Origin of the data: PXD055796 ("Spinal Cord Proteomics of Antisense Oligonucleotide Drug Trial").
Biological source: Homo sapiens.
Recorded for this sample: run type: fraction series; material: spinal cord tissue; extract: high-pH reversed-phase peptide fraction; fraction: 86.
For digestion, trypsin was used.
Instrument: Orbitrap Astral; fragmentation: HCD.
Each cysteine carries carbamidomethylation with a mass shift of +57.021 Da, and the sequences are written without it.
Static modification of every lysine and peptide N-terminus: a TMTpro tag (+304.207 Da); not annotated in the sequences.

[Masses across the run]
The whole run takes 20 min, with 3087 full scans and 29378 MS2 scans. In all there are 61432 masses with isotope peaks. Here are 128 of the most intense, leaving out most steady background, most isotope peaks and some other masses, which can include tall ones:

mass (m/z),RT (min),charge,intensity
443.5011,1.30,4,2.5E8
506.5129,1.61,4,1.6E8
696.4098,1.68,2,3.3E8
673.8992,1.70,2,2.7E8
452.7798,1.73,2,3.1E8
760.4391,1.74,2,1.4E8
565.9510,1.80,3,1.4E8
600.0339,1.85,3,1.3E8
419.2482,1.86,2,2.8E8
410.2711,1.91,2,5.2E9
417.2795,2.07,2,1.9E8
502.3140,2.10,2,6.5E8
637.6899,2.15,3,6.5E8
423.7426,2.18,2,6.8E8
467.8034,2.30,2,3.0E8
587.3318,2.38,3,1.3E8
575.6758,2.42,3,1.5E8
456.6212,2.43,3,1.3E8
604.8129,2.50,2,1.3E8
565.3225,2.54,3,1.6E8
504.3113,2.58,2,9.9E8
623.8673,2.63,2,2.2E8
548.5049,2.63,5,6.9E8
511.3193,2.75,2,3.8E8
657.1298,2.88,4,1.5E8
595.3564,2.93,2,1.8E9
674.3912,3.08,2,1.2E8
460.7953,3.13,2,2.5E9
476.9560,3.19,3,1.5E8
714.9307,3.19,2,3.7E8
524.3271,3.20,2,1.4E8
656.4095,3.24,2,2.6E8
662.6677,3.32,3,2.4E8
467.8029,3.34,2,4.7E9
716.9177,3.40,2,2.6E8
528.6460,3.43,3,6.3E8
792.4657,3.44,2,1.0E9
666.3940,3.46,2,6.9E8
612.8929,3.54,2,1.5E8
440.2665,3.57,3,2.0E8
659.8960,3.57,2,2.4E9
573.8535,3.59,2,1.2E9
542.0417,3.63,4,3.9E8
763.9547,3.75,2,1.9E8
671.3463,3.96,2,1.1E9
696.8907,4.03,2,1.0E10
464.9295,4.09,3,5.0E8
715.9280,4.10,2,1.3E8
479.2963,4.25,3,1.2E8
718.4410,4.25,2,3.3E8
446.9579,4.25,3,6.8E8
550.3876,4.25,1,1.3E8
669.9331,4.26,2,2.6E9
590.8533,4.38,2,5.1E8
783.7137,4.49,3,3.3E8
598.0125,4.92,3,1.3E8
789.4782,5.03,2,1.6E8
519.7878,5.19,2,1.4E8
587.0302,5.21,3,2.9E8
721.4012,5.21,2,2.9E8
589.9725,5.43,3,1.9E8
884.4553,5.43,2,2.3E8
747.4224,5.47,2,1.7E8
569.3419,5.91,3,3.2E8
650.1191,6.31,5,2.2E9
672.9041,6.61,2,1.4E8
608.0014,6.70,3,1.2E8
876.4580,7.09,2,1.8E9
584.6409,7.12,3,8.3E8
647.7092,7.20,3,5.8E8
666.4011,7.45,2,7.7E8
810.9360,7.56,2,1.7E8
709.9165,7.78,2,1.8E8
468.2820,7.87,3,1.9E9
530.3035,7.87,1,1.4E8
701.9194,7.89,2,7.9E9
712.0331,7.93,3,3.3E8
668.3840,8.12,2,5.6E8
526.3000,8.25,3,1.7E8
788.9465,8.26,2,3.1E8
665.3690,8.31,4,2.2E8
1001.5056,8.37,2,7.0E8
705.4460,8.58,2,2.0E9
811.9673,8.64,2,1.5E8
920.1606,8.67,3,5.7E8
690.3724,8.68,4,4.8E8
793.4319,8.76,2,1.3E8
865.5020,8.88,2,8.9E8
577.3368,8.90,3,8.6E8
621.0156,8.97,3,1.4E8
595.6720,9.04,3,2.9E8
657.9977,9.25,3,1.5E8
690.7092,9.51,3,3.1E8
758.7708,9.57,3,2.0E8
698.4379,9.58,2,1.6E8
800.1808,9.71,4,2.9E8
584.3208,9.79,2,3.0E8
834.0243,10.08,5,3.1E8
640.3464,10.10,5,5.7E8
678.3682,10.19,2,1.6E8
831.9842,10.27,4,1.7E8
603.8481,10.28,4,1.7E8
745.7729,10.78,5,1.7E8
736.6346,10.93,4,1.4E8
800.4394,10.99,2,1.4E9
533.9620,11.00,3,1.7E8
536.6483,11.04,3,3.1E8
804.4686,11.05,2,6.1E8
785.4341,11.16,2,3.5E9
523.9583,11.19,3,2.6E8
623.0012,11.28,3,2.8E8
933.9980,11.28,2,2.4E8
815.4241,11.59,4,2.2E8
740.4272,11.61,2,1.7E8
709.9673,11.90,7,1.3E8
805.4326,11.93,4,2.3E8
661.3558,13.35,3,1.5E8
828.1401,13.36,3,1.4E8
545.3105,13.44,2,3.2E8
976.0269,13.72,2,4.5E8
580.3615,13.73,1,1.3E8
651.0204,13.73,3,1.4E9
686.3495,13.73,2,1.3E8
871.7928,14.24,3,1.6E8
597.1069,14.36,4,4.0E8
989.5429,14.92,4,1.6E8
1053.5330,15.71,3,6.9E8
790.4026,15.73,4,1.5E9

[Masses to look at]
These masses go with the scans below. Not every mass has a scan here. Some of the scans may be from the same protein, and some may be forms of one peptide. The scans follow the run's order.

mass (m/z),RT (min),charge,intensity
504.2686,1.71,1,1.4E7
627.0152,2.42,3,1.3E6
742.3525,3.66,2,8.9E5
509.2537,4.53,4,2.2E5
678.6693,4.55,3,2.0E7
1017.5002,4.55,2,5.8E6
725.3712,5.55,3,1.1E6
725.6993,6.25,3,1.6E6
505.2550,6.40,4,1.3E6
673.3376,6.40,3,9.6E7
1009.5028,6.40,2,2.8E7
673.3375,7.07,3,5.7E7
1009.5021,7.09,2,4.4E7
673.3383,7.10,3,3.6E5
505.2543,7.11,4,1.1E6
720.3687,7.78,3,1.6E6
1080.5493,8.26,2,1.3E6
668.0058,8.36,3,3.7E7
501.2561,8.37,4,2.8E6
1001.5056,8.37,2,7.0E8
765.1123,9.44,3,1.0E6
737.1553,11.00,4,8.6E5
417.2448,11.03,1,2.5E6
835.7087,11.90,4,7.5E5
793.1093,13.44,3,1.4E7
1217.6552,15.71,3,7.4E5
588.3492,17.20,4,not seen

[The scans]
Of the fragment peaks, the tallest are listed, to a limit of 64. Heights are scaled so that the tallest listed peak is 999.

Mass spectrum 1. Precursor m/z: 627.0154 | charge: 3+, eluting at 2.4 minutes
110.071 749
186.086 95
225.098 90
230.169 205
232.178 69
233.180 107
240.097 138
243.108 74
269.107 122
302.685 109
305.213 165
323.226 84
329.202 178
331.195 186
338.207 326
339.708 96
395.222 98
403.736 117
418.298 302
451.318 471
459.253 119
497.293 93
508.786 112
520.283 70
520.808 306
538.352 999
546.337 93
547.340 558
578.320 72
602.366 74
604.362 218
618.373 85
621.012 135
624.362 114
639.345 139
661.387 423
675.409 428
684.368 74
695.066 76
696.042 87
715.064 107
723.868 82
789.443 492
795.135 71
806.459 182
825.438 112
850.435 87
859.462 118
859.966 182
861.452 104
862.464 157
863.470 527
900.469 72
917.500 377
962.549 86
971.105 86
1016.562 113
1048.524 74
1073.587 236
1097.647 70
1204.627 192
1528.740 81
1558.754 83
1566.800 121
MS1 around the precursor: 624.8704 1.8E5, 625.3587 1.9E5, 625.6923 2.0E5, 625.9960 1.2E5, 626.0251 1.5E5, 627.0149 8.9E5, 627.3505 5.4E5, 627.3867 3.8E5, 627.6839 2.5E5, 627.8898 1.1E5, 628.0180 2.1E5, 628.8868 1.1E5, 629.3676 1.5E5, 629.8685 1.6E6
Ion assignments: 451.318 y1, 538.352 y2, 675.409 y3, 338.207 y3^2, 806.459 y4, 863.470 y5, 962.549 y6, 418.298 b1, 547.340 b2, 604.362 b3, 661.387 b4, 789.443 b5, 917.500 b6, 1016.562 b7, 1073.587 b8, 1204.627 b9, 329.202 y3-H2O^2, 395.222 y4-NH3^2, 900.469 b6-NH3, 621.012 prec-H2O^3, 186.086 int GQ, 225.098 int HS, 243.108 int GGQ, 269.107 int MH, 110.071 H immonium, 305.213 intact tag
Peptide matches: {"LEGGQQVGMHSK": "99%"}

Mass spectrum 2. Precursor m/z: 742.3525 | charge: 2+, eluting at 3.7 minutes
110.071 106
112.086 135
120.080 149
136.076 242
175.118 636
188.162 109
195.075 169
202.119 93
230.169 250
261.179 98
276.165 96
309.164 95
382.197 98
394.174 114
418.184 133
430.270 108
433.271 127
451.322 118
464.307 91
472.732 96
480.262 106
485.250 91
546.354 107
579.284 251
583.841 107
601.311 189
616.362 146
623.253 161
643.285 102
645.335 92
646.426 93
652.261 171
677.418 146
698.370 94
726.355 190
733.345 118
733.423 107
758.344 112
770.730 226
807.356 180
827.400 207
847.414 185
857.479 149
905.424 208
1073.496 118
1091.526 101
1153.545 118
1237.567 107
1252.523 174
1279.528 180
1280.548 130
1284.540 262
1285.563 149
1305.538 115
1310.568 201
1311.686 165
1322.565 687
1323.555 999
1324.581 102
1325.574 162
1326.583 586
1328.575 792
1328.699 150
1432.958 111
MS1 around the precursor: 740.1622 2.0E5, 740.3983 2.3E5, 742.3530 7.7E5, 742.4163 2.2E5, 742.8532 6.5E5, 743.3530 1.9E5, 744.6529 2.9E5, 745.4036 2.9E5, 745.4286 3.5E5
Ion assignments: 175.118 y1, 758.344 y6, 905.424 y7, 579.284 b3, 726.355 b4, 827.400 b5, 1073.496 b7-H2O, 733.345 prec-H2O^2, 112.086 R-NH3 immonium, 120.080 F immonium, 136.076 Y immonium
Peptide matches: {"GGCFTYTMSR": "99%"}

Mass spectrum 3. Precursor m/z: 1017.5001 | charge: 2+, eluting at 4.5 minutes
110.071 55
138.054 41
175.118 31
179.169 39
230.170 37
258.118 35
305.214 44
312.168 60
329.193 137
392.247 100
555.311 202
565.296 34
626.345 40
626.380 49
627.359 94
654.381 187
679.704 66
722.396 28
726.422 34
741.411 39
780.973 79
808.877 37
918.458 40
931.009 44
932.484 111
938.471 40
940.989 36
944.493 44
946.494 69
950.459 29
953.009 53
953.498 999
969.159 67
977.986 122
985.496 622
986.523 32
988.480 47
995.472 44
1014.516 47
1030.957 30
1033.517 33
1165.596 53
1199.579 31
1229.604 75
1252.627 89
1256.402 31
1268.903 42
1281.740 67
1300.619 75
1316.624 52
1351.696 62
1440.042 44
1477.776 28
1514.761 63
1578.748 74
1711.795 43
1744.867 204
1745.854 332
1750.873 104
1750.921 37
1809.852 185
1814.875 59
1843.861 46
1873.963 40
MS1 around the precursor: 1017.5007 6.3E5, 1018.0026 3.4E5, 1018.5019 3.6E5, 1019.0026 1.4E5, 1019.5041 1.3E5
Ion assignments: 175.118 y1, 329.193 y3, 627.359 y7, 726.422 y8, 392.247 b1, 555.311 b2, 654.381 b3, 741.411 b4, 1014.516 b7, 312.168 y3-NH3, 1229.604 y13-CH4SO, 1316.624 y14-CH4SO, 626.380 a3, 305.214 intact tag
Peptide matches: {"SYVSSGEM[Oxidation]M[Oxidation]VGGLAPGR": "99%"}

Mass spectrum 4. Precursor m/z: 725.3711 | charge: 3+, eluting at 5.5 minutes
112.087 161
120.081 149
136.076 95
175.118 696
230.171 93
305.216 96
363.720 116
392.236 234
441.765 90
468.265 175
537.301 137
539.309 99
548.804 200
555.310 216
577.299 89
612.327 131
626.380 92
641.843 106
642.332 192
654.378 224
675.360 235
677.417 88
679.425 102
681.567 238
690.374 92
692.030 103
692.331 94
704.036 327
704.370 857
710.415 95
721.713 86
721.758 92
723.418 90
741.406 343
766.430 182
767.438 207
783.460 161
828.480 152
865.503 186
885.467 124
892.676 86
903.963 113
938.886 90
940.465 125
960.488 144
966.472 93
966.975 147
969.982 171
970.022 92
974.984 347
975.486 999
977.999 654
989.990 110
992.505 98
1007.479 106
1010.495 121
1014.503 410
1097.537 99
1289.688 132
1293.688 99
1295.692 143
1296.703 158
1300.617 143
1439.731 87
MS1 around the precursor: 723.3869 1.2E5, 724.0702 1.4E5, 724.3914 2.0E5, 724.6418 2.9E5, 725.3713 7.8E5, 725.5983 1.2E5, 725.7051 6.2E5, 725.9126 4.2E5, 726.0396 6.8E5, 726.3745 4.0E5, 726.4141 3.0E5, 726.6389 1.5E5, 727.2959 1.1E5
Compared with scan 3, the neutral mass is about 140.11 Da heavier. The peaks in common include scan 3's b2, b3, b4, b7 and y1.
Ion assignments: 175.118 y1, 363.720 y7^2, 783.460 y8, 392.236 y8^2, 441.765 y9^2, 555.310 b2, 654.378 b3, 741.406 b4, 885.467 b6, 1014.503 b7, 468.265 y4-NH3, 539.309 y5-NH3, 766.430 y8-NH3, 865.503 y9-NH3, 537.301 b2-H2O, 626.380 a3, 704.036 prec-CH4SO^3, 112.087 R-NH3 immonium, 136.076 Y immonium, 305.216 intact tag
Peptide matches: {"SYVSSGEMM[Oxidation]VGGLAPGRR": "50%", "SYVSSGEM[Oxidation]MVGGLAPGRR": "50%"}
Positional isomers that this scan does not fully resolve.

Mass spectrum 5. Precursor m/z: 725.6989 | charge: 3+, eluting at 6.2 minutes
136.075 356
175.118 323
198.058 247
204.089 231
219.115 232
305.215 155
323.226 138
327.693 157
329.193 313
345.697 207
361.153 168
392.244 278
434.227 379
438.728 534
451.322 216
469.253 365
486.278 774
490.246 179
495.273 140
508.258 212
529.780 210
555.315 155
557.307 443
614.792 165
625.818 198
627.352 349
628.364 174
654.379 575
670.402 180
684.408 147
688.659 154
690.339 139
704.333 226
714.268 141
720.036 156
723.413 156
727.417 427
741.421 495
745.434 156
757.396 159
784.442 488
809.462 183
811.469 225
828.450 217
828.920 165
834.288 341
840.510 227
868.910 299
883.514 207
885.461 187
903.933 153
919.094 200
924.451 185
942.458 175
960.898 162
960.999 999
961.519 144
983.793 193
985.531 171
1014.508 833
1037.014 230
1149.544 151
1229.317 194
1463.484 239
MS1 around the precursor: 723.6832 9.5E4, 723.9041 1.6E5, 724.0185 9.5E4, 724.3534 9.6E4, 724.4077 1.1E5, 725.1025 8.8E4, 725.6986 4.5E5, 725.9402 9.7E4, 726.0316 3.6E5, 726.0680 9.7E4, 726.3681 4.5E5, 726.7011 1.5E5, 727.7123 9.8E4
Relative to scan 3, this peptide measures about 141.09 Da heavier. Recurring here: scan 3's b1, b2, b3, b4, b7 and y1.
Ion assignments: 175.118 y1, 486.278 y4, 557.307 y5, 670.402 y6, 727.417 y7, 784.442 y8, 883.514 y9, 392.244 b1, 555.315 b2, 654.379 b3, 741.421 b4, 828.450 b5, 885.461 b6, 1014.508 b7, 469.253 y4-NH3, 723.413 b4-H2O, 720.036 prec-NH3^3, 361.153 int M[Oxidation]VGG, 136.075 Y immonium, 305.215 intact tag
Peptide matches: {"SYVSSGEMM[Oxidation]VGGLAPGR[Deamidated]R": "60%", "SYVSSGEM[Oxidation]MVGGLAPGR[Deamidated]R": "30%"}
Positional isomers that this scan does not fully resolve.

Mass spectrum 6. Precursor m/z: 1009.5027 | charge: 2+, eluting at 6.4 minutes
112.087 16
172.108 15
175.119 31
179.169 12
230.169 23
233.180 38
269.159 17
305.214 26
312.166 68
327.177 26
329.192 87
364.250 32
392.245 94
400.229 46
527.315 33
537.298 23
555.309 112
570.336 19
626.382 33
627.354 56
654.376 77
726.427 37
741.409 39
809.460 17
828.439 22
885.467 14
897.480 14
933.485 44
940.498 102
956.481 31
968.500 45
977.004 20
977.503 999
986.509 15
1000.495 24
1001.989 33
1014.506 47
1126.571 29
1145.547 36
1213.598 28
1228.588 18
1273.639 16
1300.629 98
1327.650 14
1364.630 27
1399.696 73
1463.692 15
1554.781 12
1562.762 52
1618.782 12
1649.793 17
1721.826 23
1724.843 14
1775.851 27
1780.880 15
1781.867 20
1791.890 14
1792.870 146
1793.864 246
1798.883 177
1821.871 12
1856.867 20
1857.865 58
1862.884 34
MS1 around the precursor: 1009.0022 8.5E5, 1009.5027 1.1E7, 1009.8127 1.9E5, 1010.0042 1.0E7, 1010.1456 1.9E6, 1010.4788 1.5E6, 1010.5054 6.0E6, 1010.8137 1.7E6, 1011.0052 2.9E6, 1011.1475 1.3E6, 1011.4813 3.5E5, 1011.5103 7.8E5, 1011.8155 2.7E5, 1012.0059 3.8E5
Compared with scan 3, the neutral mass is about 15.99 Da lighter. The peaks in common include that scan's b2, b3, b4, b7, y1, y3, y7 and y8.
Ion assignments: 175.119 y1, 329.192 y3, 400.229 y4, 570.336 y6, 627.354 y7, 726.427 y8, 1364.630 y14, 1463.692 y15, 392.245 b1, 555.309 b2, 654.376 b3, 741.409 b4, 828.439 b5, 885.467 b6, 1014.506 b7, 1145.547 b8, 1618.782 b13, 312.166 y3-NH3, 809.460 y9-CH4SO, 940.498 y10-CH4SO, 1126.571 y12-CH4SO, 1213.598 y13-CH4SO, 1300.629 y14-CH4SO, 1399.696 y15-CH4SO, 1562.762 y16-CH4SO, 537.298 b2-H2O, 1228.588 b9-CH4SO, 1327.650 b10-CH4SO, 1554.781 b13-CH4SO, 364.250 a1, 527.315 a2, 626.382 a3, 986.509 a7, 977.503 prec-CH4SO^2, 1000.495 prec-H2O^2, 112.087 R-NH3 immonium, 305.214 intact tag
Peptide matches: {"SYVSSGEMM[Oxidation]VGGLAPGR": "95%"}

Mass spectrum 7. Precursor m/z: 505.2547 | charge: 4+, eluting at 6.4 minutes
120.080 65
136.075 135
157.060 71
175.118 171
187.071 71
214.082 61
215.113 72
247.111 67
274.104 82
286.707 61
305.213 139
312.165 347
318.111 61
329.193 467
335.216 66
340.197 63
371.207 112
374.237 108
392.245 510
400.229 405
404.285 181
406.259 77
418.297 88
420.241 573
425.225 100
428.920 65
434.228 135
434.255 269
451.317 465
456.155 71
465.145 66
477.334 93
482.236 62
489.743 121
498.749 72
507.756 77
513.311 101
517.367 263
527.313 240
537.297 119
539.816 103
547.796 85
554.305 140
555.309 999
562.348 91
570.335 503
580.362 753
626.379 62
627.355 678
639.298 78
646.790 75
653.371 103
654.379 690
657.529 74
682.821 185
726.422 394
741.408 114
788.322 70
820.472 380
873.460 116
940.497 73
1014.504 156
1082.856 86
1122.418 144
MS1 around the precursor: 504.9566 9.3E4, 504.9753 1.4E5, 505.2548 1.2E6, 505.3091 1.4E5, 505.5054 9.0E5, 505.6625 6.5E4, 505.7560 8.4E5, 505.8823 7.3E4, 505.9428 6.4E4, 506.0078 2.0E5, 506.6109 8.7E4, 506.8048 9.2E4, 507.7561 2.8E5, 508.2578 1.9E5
Same neutral mass as scan 6, in a different charge state and at about the same time. Shared peaks include scan 6's b4, b7, y1, y3, y4, y6, y7 and y8.
Ion assignments: 175.118 y1, 329.193 y3, 400.229 y4, 513.311 y5, 570.335 y6, 627.355 y7, 726.422 y8, 873.460 y9, 639.298 y13^2, 682.821 y14^2, 392.245 b1, 555.309 b2, 654.379 b3, 741.408 b4, 1014.504 b7, 215.113 y2-NH3, 312.165 y3-NH3, 940.497 y10-CH4SO, 537.297 b2-H2O, 527.313 a2, 626.379 a3, 187.071 int GE, 247.111 int M[Oxidation]V, 274.104 int SGE, 318.111 int GEM, 465.145 int GEMM[Oxidation], 136.075 Y immonium, 305.213 intact tag
Peptide matches: {"SYVSSGEMM[Oxidation]VGGLAPGR": "80%", "SYVSSGEM[Oxidation]MVGGLAPGR": "15%"}
Positional isomers that this scan does not fully resolve.

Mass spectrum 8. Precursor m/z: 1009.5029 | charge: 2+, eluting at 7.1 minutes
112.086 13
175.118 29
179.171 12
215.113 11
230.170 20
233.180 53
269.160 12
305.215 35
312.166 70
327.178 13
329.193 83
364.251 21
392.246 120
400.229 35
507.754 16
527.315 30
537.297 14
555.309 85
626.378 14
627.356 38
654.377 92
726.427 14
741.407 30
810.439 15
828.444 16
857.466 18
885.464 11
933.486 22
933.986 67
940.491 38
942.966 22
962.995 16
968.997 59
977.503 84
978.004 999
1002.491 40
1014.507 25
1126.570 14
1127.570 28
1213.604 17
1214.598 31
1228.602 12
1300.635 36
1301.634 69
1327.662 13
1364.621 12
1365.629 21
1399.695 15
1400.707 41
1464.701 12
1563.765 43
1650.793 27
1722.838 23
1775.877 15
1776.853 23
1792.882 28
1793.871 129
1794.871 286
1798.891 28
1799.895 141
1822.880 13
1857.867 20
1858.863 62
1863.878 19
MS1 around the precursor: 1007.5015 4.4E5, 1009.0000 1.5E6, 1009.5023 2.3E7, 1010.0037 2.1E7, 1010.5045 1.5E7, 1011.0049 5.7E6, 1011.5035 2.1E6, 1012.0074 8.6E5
The same precursor as scan 6. A modification may sit on another residue here, which would move the fragments between the two sites. The peaks in common include that scan's b6, b7, y1, y3, y4, y7, y8 and y14.
Ion assignments: 175.118 y1, 329.193 y3, 400.229 y4, 627.356 y7, 726.427 y8, 857.466 y9, 1364.621 y14, 392.246 b1, 555.309 b2, 654.377 b3, 741.407 b4, 828.444 b5, 885.464 b6, 1014.507 b7, 215.113 y2-NH3, 312.166 y3-NH3, 1126.570 y12-CH4SO, 1213.604 y13-CH4SO, 1300.635 y14-CH4SO, 1399.695 y15-CH4SO, 537.297 b2-H2O, 810.439 b5-H2O, 364.251 a1, 527.315 a2, 626.378 a3, 977.503 prec-CH4SO^2, 112.086 R-NH3 immonium, 305.215 intact tag
Peptide matches: {"SYVSSGEM[Oxidation]MVGGLAPGR": "95%"}

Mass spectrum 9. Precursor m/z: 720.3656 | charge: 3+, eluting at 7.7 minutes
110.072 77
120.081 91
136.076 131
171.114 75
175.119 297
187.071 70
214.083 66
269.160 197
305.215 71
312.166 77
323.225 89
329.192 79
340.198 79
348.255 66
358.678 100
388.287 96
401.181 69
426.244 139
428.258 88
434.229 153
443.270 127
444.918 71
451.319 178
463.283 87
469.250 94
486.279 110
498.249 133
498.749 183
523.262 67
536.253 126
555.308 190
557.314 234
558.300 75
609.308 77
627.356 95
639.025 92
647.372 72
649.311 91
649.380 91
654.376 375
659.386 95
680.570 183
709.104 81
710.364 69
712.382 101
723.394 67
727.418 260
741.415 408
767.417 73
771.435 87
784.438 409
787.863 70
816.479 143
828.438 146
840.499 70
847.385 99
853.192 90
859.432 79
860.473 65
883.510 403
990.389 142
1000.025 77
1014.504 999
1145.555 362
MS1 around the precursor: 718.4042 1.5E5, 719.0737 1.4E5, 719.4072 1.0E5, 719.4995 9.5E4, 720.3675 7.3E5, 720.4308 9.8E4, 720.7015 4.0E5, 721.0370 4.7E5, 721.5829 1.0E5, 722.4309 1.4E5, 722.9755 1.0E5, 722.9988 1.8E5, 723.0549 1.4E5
Against scan 3, this peptide measures about 125.09 Da heavier. The peaks in common include that scan's b2, b3, b4, b7 and y1.
Ion assignments: 175.119 y1, 486.279 y4, 557.314 y5, 727.418 y7, 784.438 y8, 883.510 y9, 555.308 b2, 654.376 b3, 741.415 b4, 828.438 b5, 1014.504 b7, 469.250 y4-NH3, 767.417 y8-NH3, 723.394 b4-H2O, 171.114 int GL, 187.071 int GE, 312.166 int PGR[Deamidated], 136.076 Y immonium, 305.215 intact tag
Peptide matches: {"SYVSSGEMMVGGLAPGR[Deamidated]R": "90%"}

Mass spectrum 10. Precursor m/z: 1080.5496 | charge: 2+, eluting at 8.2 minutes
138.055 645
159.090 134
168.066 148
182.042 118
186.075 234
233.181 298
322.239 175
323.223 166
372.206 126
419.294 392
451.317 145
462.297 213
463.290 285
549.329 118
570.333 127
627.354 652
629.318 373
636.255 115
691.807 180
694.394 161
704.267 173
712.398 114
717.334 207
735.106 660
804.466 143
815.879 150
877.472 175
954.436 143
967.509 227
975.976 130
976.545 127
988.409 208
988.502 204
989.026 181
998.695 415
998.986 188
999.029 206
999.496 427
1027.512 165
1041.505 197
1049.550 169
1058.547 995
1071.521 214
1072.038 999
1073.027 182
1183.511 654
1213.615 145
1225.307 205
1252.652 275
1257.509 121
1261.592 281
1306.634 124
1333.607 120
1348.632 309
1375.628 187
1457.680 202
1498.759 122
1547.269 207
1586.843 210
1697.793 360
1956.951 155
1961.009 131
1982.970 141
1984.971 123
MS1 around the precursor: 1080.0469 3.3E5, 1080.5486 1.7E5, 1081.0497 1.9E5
Ion assignments: 570.333 y6, 627.354 y7, 988.502 y10, 1261.592 y13, 1348.632 y14, 1697.793 y17, 967.509 b6-NH3
Peptide matches: {"RSYVSSGEMMVGGLAPGR isolated at M+2": "70%"}

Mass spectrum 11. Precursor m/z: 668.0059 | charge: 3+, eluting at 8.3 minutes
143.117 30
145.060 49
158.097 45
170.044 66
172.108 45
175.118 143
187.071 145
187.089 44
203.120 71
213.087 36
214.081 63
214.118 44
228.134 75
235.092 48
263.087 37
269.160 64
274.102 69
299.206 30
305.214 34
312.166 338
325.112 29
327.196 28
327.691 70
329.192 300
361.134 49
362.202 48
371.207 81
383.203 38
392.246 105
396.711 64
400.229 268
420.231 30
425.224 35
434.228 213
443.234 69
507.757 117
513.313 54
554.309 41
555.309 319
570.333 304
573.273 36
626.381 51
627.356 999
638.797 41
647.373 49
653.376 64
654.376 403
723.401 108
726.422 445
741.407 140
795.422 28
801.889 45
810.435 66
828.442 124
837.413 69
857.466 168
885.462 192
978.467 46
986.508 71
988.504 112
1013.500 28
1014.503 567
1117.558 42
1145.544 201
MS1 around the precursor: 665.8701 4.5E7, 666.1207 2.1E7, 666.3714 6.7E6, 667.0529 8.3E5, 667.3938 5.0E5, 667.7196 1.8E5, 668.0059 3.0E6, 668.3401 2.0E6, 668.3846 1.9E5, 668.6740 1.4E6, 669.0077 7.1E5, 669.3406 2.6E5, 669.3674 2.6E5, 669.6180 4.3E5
Relative to scan 6, the neutral mass is about 15.99 Da lighter. Shared peaks include scan 6's b7, b8, y1, y3, y4, y6, y7 and y8.
Ion assignments: 175.118 y1, 329.192 y3, 400.229 y4, 513.313 y5, 570.333 y6, 627.356 y7, 726.422 y8, 857.466 y9, 988.504 y10, 392.246 b1, 555.309 b2, 654.376 b3, 741.407 b4, 828.442 b5, 885.462 b6, 1014.503 b7, 1145.544 b8, 312.166 y3-NH3, 383.203 y4-NH3, 723.401 b4-H2O, 810.435 b5-H2O, 626.381 a3, 986.508 a7, 145.060 int SG, 187.071 int GE, 214.118 int VGG, 228.134 int GGL, 235.092 int MM-CO, 263.087 int MM, 274.102 int SGE, 361.134 int SSGE, 305.214 intact tag
Peptide matches: {"SYVSSGEMMVGGLAPGR": "99%"}

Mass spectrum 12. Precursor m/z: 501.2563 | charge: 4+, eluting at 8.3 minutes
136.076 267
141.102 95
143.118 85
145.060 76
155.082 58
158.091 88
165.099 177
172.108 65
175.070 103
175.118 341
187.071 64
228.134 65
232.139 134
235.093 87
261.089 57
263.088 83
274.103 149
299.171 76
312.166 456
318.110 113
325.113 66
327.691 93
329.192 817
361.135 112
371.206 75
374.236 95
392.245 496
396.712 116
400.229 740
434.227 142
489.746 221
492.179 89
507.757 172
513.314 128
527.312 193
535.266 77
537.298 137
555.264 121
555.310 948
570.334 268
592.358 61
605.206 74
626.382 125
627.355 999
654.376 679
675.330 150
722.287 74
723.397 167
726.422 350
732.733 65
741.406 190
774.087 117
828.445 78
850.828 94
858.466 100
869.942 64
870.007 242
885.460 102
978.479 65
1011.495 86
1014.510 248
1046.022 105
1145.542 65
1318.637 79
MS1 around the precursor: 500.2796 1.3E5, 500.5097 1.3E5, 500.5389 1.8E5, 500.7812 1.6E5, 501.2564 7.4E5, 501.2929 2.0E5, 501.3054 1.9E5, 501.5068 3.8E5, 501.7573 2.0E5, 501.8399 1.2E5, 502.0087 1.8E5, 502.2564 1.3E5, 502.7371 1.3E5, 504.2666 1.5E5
The same neutral mass as scan 11, in a different charge state and at about the same time. The peaks in common include that scan's b8, y1, y3, y4, y5, y6, y7 and y8.
Ion assignments: 175.118 y1, 232.139 y2, 329.192 y3, 165.099 y3^2, 400.229 y4, 513.314 y5, 570.334 y6, 627.355 y7, 726.422 y8, 392.245 b1, 555.310 b2, 654.376 b3, 741.406 b4, 828.445 b5, 885.460 b6, 1014.510 b7, 1145.542 b8, 158.091 y1-NH3, 312.166 y3-NH3, 537.298 b2-H2O, 723.397 b4-H2O, 527.312 a2, 626.382 a3, 145.060 int SG, 155.082 int PG, 175.070 int SS, 187.071 int GE, 228.134 int GGL, 235.093 int MM-CO, 261.089 int EM, 263.088 int MM, 274.103 int SGE, 299.171 int GGLA, 318.110 int GEM, 361.135 int SSGE, 136.076 Y immonium
Peptide matches: {"SYVSSGEMMVGGLAPGR": "99%"}

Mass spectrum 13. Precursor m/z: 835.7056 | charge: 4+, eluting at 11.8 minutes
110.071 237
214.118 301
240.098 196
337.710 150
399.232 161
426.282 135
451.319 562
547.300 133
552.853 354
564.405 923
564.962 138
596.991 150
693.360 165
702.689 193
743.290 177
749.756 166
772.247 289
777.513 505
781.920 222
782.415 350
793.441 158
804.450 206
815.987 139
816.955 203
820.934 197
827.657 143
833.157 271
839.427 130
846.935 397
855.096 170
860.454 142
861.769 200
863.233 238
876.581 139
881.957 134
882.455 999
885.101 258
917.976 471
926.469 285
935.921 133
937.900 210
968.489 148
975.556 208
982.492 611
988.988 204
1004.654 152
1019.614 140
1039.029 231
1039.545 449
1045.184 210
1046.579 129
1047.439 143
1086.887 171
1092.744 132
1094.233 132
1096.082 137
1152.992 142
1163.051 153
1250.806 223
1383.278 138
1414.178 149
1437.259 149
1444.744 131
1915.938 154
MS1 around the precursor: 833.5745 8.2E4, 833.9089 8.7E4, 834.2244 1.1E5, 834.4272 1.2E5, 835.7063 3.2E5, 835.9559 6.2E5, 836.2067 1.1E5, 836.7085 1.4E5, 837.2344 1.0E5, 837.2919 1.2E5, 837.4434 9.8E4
Ion assignments: 451.319 y1, 564.405 y2, 777.513 y4, 876.581 y5, 426.282 b2^2, 552.853 b5^2, 782.415 b10^2, 846.935 b11^2, 882.455 b12^2, 917.976 b13^2, 982.492 b14^2, 1039.029 b15^2, 214.118 int GVG
Peptide matches: {"KNPGVGN[Deamidated]GDDEAAELMQQVNVLK": "90%"}

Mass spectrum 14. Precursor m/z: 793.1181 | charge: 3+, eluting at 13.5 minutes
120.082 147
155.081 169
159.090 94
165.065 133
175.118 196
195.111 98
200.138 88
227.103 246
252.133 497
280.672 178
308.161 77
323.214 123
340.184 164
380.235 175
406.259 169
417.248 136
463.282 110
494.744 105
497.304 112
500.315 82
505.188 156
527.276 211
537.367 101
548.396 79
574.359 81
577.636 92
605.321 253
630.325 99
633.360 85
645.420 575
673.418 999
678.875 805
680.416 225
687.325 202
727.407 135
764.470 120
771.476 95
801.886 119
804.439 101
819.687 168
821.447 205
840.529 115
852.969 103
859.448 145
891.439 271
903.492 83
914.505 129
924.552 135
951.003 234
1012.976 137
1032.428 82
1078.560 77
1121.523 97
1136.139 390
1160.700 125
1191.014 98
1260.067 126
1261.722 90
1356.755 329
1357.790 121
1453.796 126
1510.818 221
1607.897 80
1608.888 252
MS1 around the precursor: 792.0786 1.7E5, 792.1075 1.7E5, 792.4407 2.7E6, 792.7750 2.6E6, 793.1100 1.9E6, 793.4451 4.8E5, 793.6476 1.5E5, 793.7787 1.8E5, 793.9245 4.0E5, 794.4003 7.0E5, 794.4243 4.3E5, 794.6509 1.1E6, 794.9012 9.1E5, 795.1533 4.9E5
Ion assignments: 175.118 y1, 417.248 y3, 821.447 y6, 1356.755 y11, 678.875 y11^2, 1453.796 y12, 727.407 y12^2, 1510.818 y13, 1607.897 y14, 804.439 y14^2, 852.969 y15^2, 406.259 b1, 463.282 b2, 673.418 b4, 924.552 b7, 903.492 y7-NH3, 645.420 a4, 252.133 int PPG, 340.184 int PEI, 633.360 int PPPEIV
Peptide matches: {"TGPLPPGPPPEIVIYQELR": "99%"}

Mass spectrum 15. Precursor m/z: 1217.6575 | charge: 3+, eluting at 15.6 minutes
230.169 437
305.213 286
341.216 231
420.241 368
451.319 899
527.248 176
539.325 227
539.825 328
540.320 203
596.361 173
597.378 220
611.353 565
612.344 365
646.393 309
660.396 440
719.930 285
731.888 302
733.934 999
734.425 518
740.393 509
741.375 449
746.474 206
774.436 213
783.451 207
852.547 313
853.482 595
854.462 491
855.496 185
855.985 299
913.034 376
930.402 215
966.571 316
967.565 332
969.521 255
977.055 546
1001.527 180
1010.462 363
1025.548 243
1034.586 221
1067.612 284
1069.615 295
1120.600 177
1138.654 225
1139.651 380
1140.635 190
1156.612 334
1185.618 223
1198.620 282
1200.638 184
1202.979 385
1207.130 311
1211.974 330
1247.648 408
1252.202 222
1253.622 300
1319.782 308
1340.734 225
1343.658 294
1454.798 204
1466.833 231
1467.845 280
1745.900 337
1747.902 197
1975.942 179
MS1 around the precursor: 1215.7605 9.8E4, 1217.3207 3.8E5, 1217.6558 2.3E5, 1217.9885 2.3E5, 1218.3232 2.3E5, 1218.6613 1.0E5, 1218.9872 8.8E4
Ion assignments: -
Peptide matches: no reliable match

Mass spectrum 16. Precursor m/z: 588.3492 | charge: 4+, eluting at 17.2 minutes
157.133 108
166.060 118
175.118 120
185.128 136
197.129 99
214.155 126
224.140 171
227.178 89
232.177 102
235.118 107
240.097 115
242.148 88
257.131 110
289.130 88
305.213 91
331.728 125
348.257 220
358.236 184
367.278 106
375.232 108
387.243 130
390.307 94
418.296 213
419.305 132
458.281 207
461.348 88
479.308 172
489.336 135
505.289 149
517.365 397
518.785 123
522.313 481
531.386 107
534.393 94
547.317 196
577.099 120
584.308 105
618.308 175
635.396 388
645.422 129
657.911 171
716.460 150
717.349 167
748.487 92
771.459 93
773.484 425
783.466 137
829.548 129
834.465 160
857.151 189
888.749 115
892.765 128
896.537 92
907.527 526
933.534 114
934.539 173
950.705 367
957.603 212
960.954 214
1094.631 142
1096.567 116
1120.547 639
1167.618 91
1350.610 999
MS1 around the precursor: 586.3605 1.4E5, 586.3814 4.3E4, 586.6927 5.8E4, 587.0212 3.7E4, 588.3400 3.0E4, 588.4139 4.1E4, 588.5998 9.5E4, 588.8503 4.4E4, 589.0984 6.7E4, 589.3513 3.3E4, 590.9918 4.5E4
Ion assignments: 175.118 y1, 522.313 y4, 635.396 y5, 748.487 y6, 518.785 y9^2, 1167.618 y10, 584.308 y10^2, 418.296 b1, 517.365 b2, 645.422 b3, 773.484 b4, 957.603 b6, 505.289 y4-NH3, 390.307 a1, 305.213 intact tag
Peptide matches: {"IVQQIAILMGCAILPHLR": "99%"}
Probable co-eluting peptide: LIGQIVSSITASLR (3+), giving 375.232 y3, 547.317 y5, 716.460 b4, 829.548 b5, 834.465 y8, 933.534 y9

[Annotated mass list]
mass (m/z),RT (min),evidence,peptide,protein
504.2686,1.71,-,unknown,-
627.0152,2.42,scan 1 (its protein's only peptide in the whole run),LEGGQQVGMHSK,NEK9 (rests on one peptide)
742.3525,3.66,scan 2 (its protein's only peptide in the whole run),GGCFTYTMSR,TAP2 (rests on one peptide)
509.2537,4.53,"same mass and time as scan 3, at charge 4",SYVSSGEM[Oxidation]M[Oxidation]VGGLAPGR,GFAP
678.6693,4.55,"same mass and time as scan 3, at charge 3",SYVSSGEM[Oxidation]M[Oxidation]VGGLAPGR,GFAP
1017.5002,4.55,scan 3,SYVSSGEM[Oxidation]M[Oxidation]VGGLAPGR,GFAP
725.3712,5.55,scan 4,SYVSSGEMM[Oxidation]VGGLAPGRR (site uncertain),GFAP
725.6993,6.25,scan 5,SYVSSGEMM[Oxidation]VGGLAPGR[Deamidated]R (site uncertain),GFAP
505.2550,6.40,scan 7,SYVSSGEMM[Oxidation]VGGLAPGR (site uncertain),GFAP
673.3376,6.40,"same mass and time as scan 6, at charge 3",SYVSSGEMM[Oxidation]VGGLAPGR,GFAP
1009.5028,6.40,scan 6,SYVSSGEMM[Oxidation]VGGLAPGR,GFAP
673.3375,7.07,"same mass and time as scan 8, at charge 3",SYVSSGEM[Oxidation]MVGGLAPGR,GFAP
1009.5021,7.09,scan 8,SYVSSGEM[Oxidation]MVGGLAPGR,GFAP
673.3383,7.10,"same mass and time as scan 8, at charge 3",SYVSSGEM[Oxidation]MVGGLAPGR,GFAP
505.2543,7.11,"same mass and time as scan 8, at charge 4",SYVSSGEM[Oxidation]MVGGLAPGR,GFAP
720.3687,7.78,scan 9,SYVSSGEMMVGGLAPGR[Deamidated]R,GFAP
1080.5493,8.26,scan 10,RSYVSSGEMMVGGLAPGR isolated at M+2 (uncertain),"GFAP, if the peptide is right"
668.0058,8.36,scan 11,SYVSSGEMMVGGLAPGR,GFAP
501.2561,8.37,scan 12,SYVSSGEMMVGGLAPGR,GFAP
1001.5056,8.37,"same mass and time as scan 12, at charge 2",SYVSSGEMMVGGLAPGR,GFAP
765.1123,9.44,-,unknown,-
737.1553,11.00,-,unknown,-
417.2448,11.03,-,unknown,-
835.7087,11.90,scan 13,KNPGVGN[Deamidated]GDDEAAELMQQVNVLK,MAPRE1
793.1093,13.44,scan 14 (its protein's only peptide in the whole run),TGPLPPGPPPEIVIYQELR,PTGR1 (rests on one peptide)
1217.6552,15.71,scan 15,unknown,-
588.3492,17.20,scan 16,IVQQIAILMGCAILPHLR,SF3B1

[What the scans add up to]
- Scans 3, 4, 5, 6, 7, 8, 9, 11 and 12: 2 peptides of Glial fibrillary acidic protein (GFAP, P14136). These scans cover residues 13-30 of its 432 residues. Scan 10 may belong here too.